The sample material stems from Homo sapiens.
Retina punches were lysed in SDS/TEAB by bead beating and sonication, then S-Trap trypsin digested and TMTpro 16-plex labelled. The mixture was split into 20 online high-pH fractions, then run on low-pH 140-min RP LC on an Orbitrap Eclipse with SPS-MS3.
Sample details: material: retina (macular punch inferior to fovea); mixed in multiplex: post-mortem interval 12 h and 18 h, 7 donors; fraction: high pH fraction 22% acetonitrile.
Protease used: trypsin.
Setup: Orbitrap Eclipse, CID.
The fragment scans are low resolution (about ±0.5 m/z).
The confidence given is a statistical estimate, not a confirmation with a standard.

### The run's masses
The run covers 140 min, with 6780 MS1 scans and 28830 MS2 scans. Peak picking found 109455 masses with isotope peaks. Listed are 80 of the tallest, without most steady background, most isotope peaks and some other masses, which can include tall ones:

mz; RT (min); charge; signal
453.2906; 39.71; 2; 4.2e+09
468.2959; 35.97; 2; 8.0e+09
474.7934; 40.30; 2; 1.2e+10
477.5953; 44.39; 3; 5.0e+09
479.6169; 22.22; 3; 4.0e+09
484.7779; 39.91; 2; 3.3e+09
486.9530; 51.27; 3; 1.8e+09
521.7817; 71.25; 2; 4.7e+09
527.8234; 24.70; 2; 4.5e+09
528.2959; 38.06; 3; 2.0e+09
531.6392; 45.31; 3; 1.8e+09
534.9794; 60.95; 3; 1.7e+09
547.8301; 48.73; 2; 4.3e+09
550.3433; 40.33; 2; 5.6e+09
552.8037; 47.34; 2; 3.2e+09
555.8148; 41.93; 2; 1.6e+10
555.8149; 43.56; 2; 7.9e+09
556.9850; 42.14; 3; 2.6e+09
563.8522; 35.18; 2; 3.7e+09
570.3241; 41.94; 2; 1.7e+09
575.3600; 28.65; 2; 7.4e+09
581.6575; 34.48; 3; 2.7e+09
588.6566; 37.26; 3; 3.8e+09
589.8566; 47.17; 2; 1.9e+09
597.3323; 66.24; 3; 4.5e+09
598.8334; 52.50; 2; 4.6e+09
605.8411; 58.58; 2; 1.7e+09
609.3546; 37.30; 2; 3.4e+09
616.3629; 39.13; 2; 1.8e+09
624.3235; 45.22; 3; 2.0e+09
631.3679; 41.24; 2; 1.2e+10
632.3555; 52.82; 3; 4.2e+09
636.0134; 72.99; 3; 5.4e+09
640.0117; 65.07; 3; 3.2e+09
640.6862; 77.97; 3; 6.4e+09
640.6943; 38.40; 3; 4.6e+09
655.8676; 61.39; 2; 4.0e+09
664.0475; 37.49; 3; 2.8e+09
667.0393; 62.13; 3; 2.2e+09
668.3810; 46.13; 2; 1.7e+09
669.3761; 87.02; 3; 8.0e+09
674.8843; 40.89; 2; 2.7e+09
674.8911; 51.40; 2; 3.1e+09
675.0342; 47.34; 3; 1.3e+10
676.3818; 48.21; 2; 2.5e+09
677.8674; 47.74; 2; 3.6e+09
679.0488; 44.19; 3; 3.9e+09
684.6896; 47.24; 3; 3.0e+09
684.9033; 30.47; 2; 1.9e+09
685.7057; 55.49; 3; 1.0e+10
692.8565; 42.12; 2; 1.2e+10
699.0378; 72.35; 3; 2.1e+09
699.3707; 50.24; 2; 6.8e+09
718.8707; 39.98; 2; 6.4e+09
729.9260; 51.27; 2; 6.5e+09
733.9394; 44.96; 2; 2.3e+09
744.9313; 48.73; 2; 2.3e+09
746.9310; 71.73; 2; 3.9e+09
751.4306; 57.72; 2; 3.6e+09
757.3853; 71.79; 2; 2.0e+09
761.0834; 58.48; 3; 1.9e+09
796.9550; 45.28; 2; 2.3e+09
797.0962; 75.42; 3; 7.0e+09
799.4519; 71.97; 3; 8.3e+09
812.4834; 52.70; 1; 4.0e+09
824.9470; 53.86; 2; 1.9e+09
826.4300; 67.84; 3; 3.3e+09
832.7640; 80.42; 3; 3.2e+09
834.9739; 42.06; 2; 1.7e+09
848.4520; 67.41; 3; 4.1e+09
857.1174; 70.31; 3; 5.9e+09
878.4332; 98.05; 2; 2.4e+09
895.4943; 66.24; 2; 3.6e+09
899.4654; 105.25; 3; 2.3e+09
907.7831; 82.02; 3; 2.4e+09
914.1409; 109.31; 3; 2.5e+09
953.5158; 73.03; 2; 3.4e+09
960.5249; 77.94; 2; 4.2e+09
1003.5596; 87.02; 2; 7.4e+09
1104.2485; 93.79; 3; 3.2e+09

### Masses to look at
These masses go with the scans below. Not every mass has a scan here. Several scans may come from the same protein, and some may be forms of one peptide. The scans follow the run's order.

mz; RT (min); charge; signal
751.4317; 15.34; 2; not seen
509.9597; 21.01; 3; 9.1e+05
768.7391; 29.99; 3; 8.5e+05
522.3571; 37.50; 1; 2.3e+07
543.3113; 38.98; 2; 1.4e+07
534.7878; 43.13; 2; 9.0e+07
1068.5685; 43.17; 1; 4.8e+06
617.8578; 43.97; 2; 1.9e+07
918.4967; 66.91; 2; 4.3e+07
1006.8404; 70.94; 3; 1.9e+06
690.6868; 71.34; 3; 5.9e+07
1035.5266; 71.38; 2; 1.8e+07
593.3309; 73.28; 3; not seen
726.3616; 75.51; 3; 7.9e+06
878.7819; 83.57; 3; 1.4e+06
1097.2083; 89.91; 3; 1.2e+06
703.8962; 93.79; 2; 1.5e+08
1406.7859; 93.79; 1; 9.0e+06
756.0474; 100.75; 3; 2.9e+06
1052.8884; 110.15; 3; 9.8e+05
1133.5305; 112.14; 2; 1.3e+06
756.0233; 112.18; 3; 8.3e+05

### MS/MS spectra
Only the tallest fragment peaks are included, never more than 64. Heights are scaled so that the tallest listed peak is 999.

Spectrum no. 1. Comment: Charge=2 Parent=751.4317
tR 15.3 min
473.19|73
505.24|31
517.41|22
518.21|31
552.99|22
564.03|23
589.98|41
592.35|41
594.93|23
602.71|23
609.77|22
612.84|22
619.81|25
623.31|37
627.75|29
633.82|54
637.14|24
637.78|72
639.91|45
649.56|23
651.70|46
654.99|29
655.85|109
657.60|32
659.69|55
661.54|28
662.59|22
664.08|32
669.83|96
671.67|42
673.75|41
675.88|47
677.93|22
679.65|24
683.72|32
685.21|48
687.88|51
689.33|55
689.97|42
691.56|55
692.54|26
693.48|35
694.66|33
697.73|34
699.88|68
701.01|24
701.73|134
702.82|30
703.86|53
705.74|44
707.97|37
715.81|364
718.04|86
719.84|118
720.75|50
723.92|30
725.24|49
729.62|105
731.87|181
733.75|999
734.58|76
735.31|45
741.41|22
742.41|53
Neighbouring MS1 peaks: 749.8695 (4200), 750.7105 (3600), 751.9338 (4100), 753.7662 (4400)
Annotation: none
Interpretation: no reliable match

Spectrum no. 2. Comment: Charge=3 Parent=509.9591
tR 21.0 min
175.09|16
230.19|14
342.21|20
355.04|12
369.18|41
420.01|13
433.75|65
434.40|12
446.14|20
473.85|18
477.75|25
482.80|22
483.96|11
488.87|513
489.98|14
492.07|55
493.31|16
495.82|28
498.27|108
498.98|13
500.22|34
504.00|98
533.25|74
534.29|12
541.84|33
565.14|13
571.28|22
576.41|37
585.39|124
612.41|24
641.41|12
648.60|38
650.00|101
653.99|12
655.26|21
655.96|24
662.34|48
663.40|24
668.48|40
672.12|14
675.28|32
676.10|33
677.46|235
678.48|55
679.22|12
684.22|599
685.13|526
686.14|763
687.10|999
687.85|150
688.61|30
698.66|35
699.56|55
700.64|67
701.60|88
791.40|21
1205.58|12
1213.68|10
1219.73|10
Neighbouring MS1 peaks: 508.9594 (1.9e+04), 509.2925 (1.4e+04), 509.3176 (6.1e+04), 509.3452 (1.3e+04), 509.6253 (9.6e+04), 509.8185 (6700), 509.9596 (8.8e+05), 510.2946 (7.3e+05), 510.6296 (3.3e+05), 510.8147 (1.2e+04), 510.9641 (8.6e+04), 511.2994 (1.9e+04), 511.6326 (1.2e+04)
Annotation: b(1)++ = 369.18; b(2)++ = 433.75; b(3)++ = 498.27; precursor-H2O+++ = 504.00; y(5) = 533.25; y(5) iso1 = 534.29; b(4)++ = 541.84; b(5)-H2O++ = 576.41; b(5)++ = 585.39; y(6) = 662.34; y(6) iso1 = 663.40; b(7)-H2O++ = 668.48; b(7)++ = 677.46; y(7) = 791.40
Interpretation: (tmtpro)-K(tmtpro)EESSPSR
Probability correct: 99%
Could also be: nothing close
Protein: Adenylyl cyclase-associated protein 2 (CAP2, P40123)

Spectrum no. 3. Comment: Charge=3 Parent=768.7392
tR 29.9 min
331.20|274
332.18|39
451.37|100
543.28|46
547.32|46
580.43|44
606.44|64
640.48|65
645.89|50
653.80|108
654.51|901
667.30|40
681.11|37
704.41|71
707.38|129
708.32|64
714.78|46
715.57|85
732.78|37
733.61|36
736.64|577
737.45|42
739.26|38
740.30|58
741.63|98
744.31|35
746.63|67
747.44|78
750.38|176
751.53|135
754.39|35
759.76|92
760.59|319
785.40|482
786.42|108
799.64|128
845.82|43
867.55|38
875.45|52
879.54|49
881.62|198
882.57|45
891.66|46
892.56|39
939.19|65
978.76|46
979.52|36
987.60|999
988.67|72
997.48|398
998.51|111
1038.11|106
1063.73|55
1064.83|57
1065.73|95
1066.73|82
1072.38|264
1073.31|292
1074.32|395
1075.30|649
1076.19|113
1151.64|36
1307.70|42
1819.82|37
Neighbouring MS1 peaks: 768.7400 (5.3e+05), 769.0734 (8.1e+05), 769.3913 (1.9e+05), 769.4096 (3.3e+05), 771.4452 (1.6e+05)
Annotation: y(3) = 331.20; y(5) = 543.28; b(2) = 547.32; b(6)++ = 654.51; b(3) = 707.38; b(3) iso1 = 708.32; y(12)++ = 715.57; b(8)++ = 760.59; y(9) = 785.40; y(14)++ = 799.64; b(11)++ = 845.82; b(5) = 875.45; y(15)++ = 879.54; b(12)++ = 881.62; b(14)++ = 987.60; y(11) = 997.48; y(11) iso1 = 998.51; b(16)++ = 1065.73; b(6) = 1307.70
Interpretation: (tmtpro)-NQC(cam)PAK(tmtpro)PDGGGAPN(deam)GVR
Probability correct: 99%
Could also be: nothing close
Protein: Sphingosine-1-phosphate phosphatase 1 (SGPP1, Q9BX95)

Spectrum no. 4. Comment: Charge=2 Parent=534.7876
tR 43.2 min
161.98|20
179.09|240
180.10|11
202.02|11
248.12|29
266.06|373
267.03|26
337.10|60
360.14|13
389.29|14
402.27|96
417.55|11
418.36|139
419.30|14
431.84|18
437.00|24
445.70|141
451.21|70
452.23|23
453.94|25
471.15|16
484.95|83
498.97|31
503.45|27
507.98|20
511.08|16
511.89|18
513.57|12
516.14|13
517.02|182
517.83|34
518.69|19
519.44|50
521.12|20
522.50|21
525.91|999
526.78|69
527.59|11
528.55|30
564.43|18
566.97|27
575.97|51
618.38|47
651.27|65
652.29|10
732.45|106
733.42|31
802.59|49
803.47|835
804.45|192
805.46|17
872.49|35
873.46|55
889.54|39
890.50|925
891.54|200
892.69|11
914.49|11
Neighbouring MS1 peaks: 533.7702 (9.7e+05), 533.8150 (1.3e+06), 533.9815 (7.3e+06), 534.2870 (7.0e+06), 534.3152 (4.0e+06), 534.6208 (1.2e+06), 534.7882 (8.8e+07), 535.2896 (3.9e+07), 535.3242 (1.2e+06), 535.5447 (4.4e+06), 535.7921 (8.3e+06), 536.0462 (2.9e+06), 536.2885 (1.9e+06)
Annotation: y(1)-NH3 = 161.98; y(1) = 179.09; y(2)-H2O = 248.12; y(2) = 266.06; y(3) = 337.10; b(1) = 418.36; b(1) iso1 = 419.30; y(4) = 451.21; y(4) iso1 = 452.23; a(2) = 503.45; precursor-H2O++ = 525.91; b(3) = 618.38; y(6) = 651.27; y(6) iso1 = 652.29; b(4) = 732.45; b(4) iso1 = 733.42; b(5) = 803.47; b(5) iso1 = 804.45; b(6)-H2O = 872.49; b(6)-NH3 = 873.46; b(6) = 890.50; b(6) iso1 = 891.54
Interpretation: (tmtpro)-IISNASC(cam)
Probability correct: 98%
Could also be: nothing close
Protein: Glyceraldehyde-3-phosphate dehydrogenase (GAPDH, P04406) (or a close relative)

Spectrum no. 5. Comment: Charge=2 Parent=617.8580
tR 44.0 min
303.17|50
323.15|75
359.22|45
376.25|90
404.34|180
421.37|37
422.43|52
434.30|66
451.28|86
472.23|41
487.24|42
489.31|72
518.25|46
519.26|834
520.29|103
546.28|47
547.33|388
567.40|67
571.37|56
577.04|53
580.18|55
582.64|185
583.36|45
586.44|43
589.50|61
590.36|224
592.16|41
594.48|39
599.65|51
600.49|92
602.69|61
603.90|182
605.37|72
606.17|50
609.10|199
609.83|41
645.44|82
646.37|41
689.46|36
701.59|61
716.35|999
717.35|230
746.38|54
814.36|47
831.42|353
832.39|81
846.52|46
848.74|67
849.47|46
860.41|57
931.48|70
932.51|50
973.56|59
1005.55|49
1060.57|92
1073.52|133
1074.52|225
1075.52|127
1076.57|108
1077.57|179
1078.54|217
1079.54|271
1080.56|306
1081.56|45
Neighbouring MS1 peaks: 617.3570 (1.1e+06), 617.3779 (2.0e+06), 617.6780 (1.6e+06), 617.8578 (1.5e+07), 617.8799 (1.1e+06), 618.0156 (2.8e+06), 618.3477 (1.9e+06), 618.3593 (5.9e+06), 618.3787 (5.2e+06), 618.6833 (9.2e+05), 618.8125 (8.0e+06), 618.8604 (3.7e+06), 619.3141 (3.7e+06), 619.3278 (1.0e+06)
Annotation: y(2) = 303.17; b(1) = 376.25; y(3) = 404.34; b(2) = 489.31; y(4) = 519.26; y(4) iso1 = 520.29; a(3) = 589.50; b(3)-NH3 = 600.49; precursor-H2O++ = 609.10; b(4) = 716.35; b(4) iso1 = 717.35; y(6) = 746.38; b(5)-NH3 = 814.36; b(5) = 831.42; b(5) iso1 = 832.39; b(6) = 932.51; b(7) = 1060.57
Interpretation: (tmtpro)-ALQVDTQR
Probability correct: 95%
Could also be: nothing close
Protein: Fas-binding factor 1 (FBF1, Q8TES7)

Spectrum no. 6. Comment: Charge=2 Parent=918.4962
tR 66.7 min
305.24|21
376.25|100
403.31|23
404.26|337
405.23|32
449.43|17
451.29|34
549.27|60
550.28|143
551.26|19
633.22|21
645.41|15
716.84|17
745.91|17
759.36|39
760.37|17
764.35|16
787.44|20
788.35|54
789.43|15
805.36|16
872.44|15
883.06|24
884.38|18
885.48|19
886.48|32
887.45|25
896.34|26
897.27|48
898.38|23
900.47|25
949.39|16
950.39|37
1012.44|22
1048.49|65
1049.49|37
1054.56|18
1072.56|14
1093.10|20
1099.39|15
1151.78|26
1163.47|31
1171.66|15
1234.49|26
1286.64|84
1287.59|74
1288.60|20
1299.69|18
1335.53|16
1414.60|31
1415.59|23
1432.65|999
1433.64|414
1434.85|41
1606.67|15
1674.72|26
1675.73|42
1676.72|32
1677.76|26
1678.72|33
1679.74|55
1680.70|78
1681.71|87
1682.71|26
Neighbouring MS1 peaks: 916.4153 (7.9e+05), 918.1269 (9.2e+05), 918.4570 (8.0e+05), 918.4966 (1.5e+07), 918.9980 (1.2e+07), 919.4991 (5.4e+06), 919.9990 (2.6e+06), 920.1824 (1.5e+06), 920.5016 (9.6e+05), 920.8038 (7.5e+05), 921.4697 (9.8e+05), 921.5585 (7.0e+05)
Annotation: none
Interpretation: none found

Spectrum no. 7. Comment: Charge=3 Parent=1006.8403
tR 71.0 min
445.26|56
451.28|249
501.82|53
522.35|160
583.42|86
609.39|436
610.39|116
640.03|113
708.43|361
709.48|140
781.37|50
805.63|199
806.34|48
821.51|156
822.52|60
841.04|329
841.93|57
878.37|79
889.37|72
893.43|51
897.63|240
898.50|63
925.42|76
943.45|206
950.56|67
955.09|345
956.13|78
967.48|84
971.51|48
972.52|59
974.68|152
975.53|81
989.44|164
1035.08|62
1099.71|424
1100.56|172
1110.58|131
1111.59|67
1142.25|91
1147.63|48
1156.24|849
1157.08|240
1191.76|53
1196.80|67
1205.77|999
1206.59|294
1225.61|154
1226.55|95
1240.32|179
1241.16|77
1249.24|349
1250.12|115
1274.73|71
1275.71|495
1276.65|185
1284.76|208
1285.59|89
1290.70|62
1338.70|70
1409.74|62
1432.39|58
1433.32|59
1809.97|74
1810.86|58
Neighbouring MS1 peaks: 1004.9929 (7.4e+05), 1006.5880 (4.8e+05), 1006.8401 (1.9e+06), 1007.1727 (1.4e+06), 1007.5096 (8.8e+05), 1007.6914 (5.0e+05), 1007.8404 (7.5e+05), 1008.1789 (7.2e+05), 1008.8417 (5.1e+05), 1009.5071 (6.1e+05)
Annotation: b(5)++ = 445.26; y(1) = 451.28; b(6)++ = 501.82; y(2) = 522.35; b(7)++ = 583.42; y(3) = 609.39; y(3) iso1 = 610.39; b(8)++ = 640.03; y(4) = 708.43; y(4) iso1 = 709.48; b(11)++ = 805.63; y(5) = 821.51; y(5) iso1 = 822.52; b(12)++ = 841.04; b(5) = 889.37; b(13)++ = 897.63; y(6) = 950.56; b(14)++ = 955.09; b(15)++ = 1035.08; b(16)++ = 1099.71; y(7) = 1110.58; y(7) iso1 = 1111.59; b(17)++ = 1156.24; b(18)++ = 1205.77; y(8) = 1225.61; y(8) iso1 = 1226.55; b(19)-H2O++ = 1240.32; b(19)++ = 1249.24; b(20)-H2O++ = 1275.71; b(20)++ = 1284.76; y(9) = 1338.70; y(10) = 1409.74
Interpretation: (tmtpro)-TEGC(cam)HIYLSEDALDC(cam)EIVSAK(tmtpro)
Probability correct: 99%
Could also be: nothing close
Protein: Adenylyl cyclase-associated protein 2 (CAP2, P40123)

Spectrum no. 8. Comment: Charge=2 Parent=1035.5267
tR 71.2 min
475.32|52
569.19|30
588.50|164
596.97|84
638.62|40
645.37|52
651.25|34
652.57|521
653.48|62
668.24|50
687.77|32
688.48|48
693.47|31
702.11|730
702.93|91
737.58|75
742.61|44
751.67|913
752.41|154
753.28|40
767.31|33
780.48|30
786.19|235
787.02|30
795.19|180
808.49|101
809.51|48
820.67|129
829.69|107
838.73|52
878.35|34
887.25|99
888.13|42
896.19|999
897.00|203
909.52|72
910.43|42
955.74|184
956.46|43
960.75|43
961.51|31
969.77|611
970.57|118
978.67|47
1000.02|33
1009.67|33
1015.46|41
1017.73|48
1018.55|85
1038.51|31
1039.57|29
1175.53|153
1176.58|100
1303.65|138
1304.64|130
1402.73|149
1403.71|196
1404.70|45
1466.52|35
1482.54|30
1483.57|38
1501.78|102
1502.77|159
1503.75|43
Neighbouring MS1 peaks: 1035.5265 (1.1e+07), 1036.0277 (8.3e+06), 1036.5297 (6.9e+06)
Annotation: b(2) = 475.32; y(5) = 569.19; b(3) or b(8)++ = 588.50; b(4) = 645.37; y(6)-NH3 = 651.25; b(9)++ = 652.57; y(6) = 668.24; b(10)++ = 702.11; b(11)++ = 751.67; y(7) = 767.31; a(5) = 780.48; b(12)++ = 795.19; b(5) = 808.49; b(5) iso1 = 809.51; y(8)-NH3 = 878.35; b(14)++ = 896.19; b(6) = 909.52; b(6) iso1 = 910.43; b(15)++ = 969.77; y(9)-NH3 = 1015.46; b(7) = 1038.51; b(8) = 1175.53; b(8) iso1 = 1176.58; b(9) = 1303.65; b(9) iso1 = 1304.64; b(10) = 1402.73; y(13) = 1482.54; b(11) = 1501.78
Interpretation: (tmtpro)-GILGYTEHQVVSSDFN
Probability correct: 99%
Could also be: nothing close
Protein: Glyceraldehyde-3-phosphate dehydrogenase (GAPDH, P04406)

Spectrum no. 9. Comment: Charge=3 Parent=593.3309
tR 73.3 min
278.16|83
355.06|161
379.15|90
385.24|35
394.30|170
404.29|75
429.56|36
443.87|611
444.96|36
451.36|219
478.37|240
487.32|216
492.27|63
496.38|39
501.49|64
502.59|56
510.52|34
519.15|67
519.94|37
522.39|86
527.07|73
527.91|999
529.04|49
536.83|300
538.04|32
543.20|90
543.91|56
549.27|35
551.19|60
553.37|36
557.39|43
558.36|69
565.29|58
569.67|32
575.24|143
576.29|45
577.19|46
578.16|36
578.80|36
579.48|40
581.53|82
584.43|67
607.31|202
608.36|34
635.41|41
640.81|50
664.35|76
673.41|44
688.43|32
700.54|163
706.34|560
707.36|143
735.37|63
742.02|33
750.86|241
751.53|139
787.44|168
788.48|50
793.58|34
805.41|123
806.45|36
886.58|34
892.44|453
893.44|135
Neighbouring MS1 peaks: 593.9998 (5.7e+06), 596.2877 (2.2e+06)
Annotation: y(2) = 278.16; y(3) = 379.15; y(7)-H2O++ or b(5)++ = 394.30; b(1) = 404.29; b(6)++ = 443.87; b(7)-H2O++ = 478.37; b(7)++ or y(9)-H2O++ = 487.32; y(4) = 492.27; y(9)++ = 496.38; b(8)-H2O++ = 527.91; b(8)++ = 536.83; y(10)++ = 553.37; y(5) = 607.31; y(5) iso1 = 608.36; b(4) = 673.41; b(11)++ = 700.54; y(6) = 706.34; y(6) iso1 = 707.36; b(12)++ = 750.86; b(5) = 787.44; b(5) iso1 = 788.48; y(7) = 805.41; y(7) iso1 = 806.45; b(6) = 886.58; y(8) = 892.44; y(8) iso1 = 893.44
Interpretation: (tmtpro)-VPTANVSVVDLTCR
Probability correct: 99%
Could also be: nothing close
Protein: Glyceraldehyde-3-phosphate dehydrogenase (GAPDH, P04406)

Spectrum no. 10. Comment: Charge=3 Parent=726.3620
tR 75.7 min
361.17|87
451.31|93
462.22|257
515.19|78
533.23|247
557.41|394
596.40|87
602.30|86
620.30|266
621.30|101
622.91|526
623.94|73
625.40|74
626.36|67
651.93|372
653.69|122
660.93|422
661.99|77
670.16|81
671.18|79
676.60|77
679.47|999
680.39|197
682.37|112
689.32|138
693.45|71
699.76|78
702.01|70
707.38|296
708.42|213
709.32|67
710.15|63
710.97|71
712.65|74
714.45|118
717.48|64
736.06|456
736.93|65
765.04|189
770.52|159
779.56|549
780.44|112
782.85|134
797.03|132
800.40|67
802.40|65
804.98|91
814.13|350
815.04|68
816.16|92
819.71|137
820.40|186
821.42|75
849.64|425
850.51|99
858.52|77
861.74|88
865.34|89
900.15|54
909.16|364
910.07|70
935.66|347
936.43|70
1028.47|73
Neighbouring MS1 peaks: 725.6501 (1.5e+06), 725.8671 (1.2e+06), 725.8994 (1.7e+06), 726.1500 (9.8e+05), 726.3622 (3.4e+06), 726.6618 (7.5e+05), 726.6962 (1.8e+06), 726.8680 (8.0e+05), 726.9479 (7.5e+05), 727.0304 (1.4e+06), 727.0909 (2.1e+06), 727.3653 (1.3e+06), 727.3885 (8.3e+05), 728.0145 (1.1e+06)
Annotation: y(3) = 361.17; y(4) = 462.22; y(5)-H2O = 515.19; y(5) = 533.23; b(7)++ = 557.41; y(6)-H2O = 602.30; y(6) = 620.30; y(6) iso1 = 621.30; b(8)++ = 622.91; b(9)++ = 679.47; y(7)-H2O = 689.32; y(7) = 707.38; y(13)++ = 710.97; b(10)++ = 736.06; b(11)-H2O++ = 770.52; b(11)++ = 779.56; y(8)-H2O = 802.40; b(12)-H2O++ = 814.13; y(8) = 820.40; y(8) iso1 = 821.42; b(13)-H2O++ = 849.64; b(13)++ = 858.52; b(14)++ = 909.16; b(15)-H2O++ = 935.66
Interpretation: (tmtpro)-YSSDVQEMILSSATADR
Probability correct: 99%
Could also be: nothing close
Protein: Stalled ribosome sensor GCN1 (GCN1, Q92616)

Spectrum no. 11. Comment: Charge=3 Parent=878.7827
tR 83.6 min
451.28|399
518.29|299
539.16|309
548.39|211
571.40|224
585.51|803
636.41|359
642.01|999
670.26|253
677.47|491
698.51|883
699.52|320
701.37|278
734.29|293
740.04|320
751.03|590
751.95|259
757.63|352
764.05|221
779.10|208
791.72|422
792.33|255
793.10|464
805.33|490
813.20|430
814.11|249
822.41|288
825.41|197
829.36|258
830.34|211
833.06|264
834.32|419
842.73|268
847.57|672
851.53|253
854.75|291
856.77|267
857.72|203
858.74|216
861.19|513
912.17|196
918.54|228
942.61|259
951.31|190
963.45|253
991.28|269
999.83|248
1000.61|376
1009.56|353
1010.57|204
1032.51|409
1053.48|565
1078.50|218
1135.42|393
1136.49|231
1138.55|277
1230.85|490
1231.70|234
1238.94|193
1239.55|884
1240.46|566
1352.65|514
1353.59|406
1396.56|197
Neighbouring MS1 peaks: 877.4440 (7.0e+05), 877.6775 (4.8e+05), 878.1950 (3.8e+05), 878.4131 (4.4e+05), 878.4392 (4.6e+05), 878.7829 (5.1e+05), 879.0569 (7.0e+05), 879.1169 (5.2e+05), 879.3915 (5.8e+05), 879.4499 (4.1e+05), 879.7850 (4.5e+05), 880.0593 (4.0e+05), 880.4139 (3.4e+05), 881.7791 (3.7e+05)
Annotation: b(8)++ = 585.51; y(5) = 636.41; b(9)++ = 642.01; b(10)++ = 698.51; b(4) or y(6)-NH3 = 734.29; b(5) = 805.33; y(14)++ = 858.74; b(6) = 918.54; y(16)++ = 951.31; b(15)++ = 999.83; y(8) = 1009.56; y(8) iso1 = 1010.57; b(7) = 1032.51; y(9) = 1138.55; b(19)++ = 1230.85; y(10) = 1239.55; y(10) iso1 = 1240.46; y(11) = 1352.65; y(11) iso1 = 1353.59
Interpretation: (tmtpro)-SVNEALNHLLTEEEDYQGLR
Probability correct: 99%
Could also be: nothing close
Protein: Clathrin heavy chain 2 (CLTCL1, P53675)

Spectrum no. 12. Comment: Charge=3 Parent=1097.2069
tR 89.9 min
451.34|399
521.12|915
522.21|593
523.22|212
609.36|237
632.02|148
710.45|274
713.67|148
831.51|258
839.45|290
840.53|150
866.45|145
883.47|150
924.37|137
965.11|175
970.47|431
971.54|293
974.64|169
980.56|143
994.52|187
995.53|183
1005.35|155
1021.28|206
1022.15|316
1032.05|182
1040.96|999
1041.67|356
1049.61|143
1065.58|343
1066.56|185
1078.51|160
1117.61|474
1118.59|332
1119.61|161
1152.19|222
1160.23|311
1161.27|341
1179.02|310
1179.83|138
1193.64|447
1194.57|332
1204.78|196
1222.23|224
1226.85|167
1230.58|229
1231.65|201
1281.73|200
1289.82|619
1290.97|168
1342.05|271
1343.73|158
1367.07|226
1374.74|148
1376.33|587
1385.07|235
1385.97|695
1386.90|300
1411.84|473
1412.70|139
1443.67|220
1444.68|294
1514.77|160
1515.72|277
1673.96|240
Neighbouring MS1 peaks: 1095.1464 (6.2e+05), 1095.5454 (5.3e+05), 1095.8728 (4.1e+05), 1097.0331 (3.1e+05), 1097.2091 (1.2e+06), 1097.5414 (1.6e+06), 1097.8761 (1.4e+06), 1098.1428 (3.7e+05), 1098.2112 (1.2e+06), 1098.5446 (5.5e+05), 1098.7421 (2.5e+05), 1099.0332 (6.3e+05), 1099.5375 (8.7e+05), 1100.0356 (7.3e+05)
Annotation: y(1) = 451.34; y(3) = 609.36; y(4) = 710.45; y(5) = 839.45; y(5) iso1 = 840.53; b(5) = 866.45; b(15)-H2O++ = 965.11; y(6) = 970.47; y(6) iso1 = 971.54; y(15)++ = 1005.35; y(7) = 1117.61; y(7) iso1 = 1118.59; y(8) = 1230.58; y(8) iso1 = 1231.65; b(20)-H2O++ or b(9) = 1281.73; y(9) = 1343.73; b(22)++ = 1385.07; b(10) = 1444.68; b(11) = 1515.72
Interpretation: (tmtpro)-AVDFQ(deam)EAQSYADDNSLLFMETSAK(tmtpro)
Probability correct: 45%
Could also be: (tmtpro)-AVDFQEAQSYADDN(deam)SLLFMETSAK(tmtpro) [25%]; (tmtpro)-AVDFQEAQ(deam)SYADDNSLLFMETSAK(tmtpro) [5%]; another sequence or form [25%]
The site of the modification is ambiguous.
Protein: Ras-related protein Rab-5A (RAB5A, P20339), if the peptide is right

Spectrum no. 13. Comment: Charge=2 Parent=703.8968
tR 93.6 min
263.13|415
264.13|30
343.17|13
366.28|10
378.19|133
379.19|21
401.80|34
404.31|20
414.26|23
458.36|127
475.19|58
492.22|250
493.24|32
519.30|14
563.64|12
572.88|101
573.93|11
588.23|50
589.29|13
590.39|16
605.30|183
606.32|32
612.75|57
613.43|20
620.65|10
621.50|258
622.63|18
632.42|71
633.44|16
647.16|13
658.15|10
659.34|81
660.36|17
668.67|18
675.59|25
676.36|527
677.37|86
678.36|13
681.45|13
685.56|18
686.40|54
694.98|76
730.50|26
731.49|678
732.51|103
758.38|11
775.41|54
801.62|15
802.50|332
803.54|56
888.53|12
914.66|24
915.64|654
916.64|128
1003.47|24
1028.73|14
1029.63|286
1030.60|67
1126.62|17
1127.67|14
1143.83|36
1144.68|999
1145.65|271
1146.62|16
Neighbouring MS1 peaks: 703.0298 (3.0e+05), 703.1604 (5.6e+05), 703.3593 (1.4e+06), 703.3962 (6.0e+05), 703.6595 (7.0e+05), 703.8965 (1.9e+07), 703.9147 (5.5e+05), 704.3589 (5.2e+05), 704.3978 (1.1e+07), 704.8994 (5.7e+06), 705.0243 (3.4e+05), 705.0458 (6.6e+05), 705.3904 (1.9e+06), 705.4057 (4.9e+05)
Annotation: y(2) = 263.13; y(3) = 378.19; y(3) iso1 = 379.19; b(1) = 404.31; y(4)-NH3 = 475.19; y(4) = 492.22; y(4) iso1 = 493.24; y(5)-NH3 = 588.23; y(5)-NH3 iso1 = 589.29; y(5) = 605.30; y(5) iso1 = 606.32; b(3) = 632.42; b(3) iso1 = 633.44; y(6)-NH3 = 659.34; y(6)-NH3 iso1 = 660.36; y(6) = 676.36; y(6) iso1 = 677.37; precursor-H2O++ = 694.98; b(4) = 731.49; b(4) iso1 = 732.51; y(7) = 775.41; b(5) = 802.50; b(5) iso1 = 803.54; b(6) = 915.64; b(6) iso1 = 916.64; y(9) = 1003.47; b(7) = 1029.63; b(7) iso1 = 1030.60; b(8) = 1144.68; b(8) iso1 = 1145.65
Interpretation: (tmtpro)-VDIVAINDPF
Probability correct: 99%
Could also be: nothing close
Protein: Glyceraldehyde-3-phosphate dehydrogenase (GAPDH, P04406)

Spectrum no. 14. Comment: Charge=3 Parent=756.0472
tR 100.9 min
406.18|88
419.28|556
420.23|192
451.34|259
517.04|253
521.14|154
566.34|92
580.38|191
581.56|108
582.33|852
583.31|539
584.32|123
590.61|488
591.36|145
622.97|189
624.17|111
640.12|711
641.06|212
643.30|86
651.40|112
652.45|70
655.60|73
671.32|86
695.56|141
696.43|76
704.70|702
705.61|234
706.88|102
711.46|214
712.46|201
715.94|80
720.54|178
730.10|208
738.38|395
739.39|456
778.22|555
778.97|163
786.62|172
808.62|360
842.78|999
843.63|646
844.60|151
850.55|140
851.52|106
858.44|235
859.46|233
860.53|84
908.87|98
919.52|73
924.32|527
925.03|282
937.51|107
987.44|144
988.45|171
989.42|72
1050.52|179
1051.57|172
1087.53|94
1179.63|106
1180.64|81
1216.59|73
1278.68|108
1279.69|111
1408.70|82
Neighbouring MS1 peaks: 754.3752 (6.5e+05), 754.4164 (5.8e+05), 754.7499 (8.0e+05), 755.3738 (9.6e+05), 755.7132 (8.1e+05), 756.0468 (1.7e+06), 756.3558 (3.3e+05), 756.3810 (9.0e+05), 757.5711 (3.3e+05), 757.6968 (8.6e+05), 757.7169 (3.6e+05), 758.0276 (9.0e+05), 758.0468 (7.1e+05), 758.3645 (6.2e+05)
Annotation: none
Interpretation: not identified

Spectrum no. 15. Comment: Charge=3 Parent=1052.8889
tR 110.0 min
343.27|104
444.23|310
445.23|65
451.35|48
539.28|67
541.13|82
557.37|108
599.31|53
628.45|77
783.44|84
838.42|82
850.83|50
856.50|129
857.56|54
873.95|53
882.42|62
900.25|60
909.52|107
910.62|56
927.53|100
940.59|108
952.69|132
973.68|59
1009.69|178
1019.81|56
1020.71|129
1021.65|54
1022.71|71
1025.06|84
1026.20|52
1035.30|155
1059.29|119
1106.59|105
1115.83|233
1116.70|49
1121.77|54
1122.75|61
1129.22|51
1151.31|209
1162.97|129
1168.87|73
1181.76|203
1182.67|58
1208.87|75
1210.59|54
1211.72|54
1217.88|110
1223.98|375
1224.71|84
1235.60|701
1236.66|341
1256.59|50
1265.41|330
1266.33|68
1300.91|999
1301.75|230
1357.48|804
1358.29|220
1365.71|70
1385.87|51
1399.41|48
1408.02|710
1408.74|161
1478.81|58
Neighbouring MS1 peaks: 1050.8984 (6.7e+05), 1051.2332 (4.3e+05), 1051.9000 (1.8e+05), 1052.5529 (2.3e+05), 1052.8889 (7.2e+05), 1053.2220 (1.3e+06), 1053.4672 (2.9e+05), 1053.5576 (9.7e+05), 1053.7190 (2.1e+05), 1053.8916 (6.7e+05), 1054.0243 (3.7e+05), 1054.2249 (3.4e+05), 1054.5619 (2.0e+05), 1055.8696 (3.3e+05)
Annotation: y(3) = 343.27; y(4) = 444.23; y(4) iso1 = 445.23; y(5)-H2O = 539.28; y(5) = 557.37; y(6) = 628.45; y(8)-H2O = 838.42; y(8) = 856.50; y(8) iso1 = 857.56; y(9)-H2O = 909.52; y(9)-H2O iso1 = 910.62; y(9) = 927.53; y(19)-H2O++ = 952.69; b(16)++ = 1009.69; b(17)++ = 1059.29; b(7) = 1106.59; b(18)++ = 1115.83; y(11)-H2O = 1121.77; y(11)-NH3 = 1122.75; b(19)++ = 1151.31; y(23)-H2O++ = 1181.76; y(12) = 1210.59; b(8) = 1235.60; b(8) iso1 = 1236.66; b(21)++ = 1265.41; b(22)++ = 1300.91; b(23)++ = 1357.48; b(24)++ = 1408.02
Interpretation: (tmtpro)-LTEEEEAEPGTEVDLAVLADLALTPAR
Probability correct: 90%
Could also be: nothing close
Protein: Histone-lysine N-methyltransferase SETD1A (SETD1A, O15047)

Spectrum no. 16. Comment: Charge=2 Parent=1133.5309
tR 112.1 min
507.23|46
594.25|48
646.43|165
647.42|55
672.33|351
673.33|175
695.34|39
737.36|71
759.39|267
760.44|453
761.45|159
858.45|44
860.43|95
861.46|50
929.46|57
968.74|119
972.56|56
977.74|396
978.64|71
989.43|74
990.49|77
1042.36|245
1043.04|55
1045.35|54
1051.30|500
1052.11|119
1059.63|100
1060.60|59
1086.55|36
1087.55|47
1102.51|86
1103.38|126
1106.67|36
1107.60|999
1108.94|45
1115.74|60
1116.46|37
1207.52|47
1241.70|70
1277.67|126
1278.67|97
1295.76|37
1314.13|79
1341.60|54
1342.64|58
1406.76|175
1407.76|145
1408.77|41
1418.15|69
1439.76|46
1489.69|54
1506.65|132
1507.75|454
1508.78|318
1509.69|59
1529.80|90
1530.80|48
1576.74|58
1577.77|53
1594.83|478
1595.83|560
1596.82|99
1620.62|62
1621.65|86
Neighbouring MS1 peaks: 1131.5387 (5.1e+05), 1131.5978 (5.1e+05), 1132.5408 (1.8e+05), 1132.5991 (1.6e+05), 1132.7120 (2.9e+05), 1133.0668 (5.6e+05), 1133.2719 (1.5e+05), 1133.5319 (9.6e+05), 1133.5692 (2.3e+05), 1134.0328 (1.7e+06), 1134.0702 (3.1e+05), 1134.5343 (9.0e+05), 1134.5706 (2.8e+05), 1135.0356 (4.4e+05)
Annotation: b(3) = 646.43; b(3) iso1 = 647.42; y(5) = 672.33; y(5) iso1 = 673.33; y(6) = 759.39; b(4) = 760.44; b(4) iso1 = 761.45; y(7) = 860.43; y(7) iso1 = 861.46; b(6) = 972.56; y(8) = 989.43; b(7) = 1059.63; b(7) iso1 = 1060.60; y(9)-H2O = 1102.51; y(10) = 1207.52; b(9) = 1277.67; b(9) iso1 = 1278.67; b(10) = 1406.76; b(10) iso1 = 1407.76; b(11)-H2O = 1489.69; y(13) = 1506.65; b(11) = 1507.75; b(11) iso1 = 1508.78; b(12)-H2O = 1576.74; b(12) = 1594.83; b(12) iso1 = 1595.83; y(14) = 1620.62
Interpretation: (tmtpro)-DILNPDSSMETSPDFFF
Probability correct: 99%
Could also be: nothing close
Protein: Gamma-interferon-inducible protein 16 (IFI16, Q16666)

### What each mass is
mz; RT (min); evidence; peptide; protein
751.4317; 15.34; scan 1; unknown; -
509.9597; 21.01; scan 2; (tmtpro)-K(tmtpro)EESSPSR; CAP2
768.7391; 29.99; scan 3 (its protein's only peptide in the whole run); (tmtpro)-NQC(cam)PAK(tmtpro)PDGGGAPN(deam)GVR; SGPP1 (rests on one peptide)
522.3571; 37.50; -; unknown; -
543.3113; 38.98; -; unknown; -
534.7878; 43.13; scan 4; (tmtpro)-IISNASC(cam); GAPDH (or a close relative)
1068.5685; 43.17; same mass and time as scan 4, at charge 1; (tmtpro)-IISNASC(cam); GAPDH (or a close relative)
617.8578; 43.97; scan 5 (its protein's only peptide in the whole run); (tmtpro)-ALQVDTQR; FBF1 (rests on one peptide)
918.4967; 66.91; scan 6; unknown; -
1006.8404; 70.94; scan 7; (tmtpro)-TEGC(cam)HIYLSEDALDC(cam)EIVSAK(tmtpro); CAP2
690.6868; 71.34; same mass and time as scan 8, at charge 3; (tmtpro)-GILGYTEHQVVSSDFN; GAPDH
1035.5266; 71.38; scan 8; (tmtpro)-GILGYTEHQVVSSDFN; GAPDH
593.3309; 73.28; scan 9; (tmtpro)-VPTANVSVVDLTCR; GAPDH
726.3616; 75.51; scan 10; (tmtpro)-YSSDVQEMILSSATADR; GCN1
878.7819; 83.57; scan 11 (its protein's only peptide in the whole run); (tmtpro)-SVNEALNHLLTEEEDYQGLR; CLTCL1 (rests on one peptide)
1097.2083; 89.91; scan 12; (tmtpro)-AVDFQ(deam)EAQSYADDNSLLFMETSAK(tmtpro) (only a guess); RAB5A, if the peptide is right
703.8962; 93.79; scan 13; (tmtpro)-VDIVAINDPF; GAPDH
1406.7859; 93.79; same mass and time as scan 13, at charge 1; (tmtpro)-VDIVAINDPF; GAPDH
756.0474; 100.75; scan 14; unknown; -
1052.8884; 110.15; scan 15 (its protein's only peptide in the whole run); (tmtpro)-LTEEEEAEPGTEVDLAVLADLALTPAR; SETD1A (rests on one peptide)
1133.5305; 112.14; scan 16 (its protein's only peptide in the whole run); (tmtpro)-DILNPDSSMETSPDFFF; IFI16 (rests on one peptide)
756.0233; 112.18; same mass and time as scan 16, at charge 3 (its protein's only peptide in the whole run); (tmtpro)-DILNPDSSMETSPDFFF; IFI16 (rests on one peptide)

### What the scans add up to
- Scans 2 and 7: 2 peptides of Adenylyl cyclase-associated protein 2 (CAP2, P40123). These scans cover residues 253-260 and 416-436 of its 477 residues.
- Scans 4, 8, 9 and 13: 4 peptides of Glyceraldehyde-3-phosphate dehydrogenase (GAPDH, P04406). These scans cover residues 28-37, 146-152, 235-248 and 272-287 of its 335 residues. 1 of the peptides could also come from a close relative.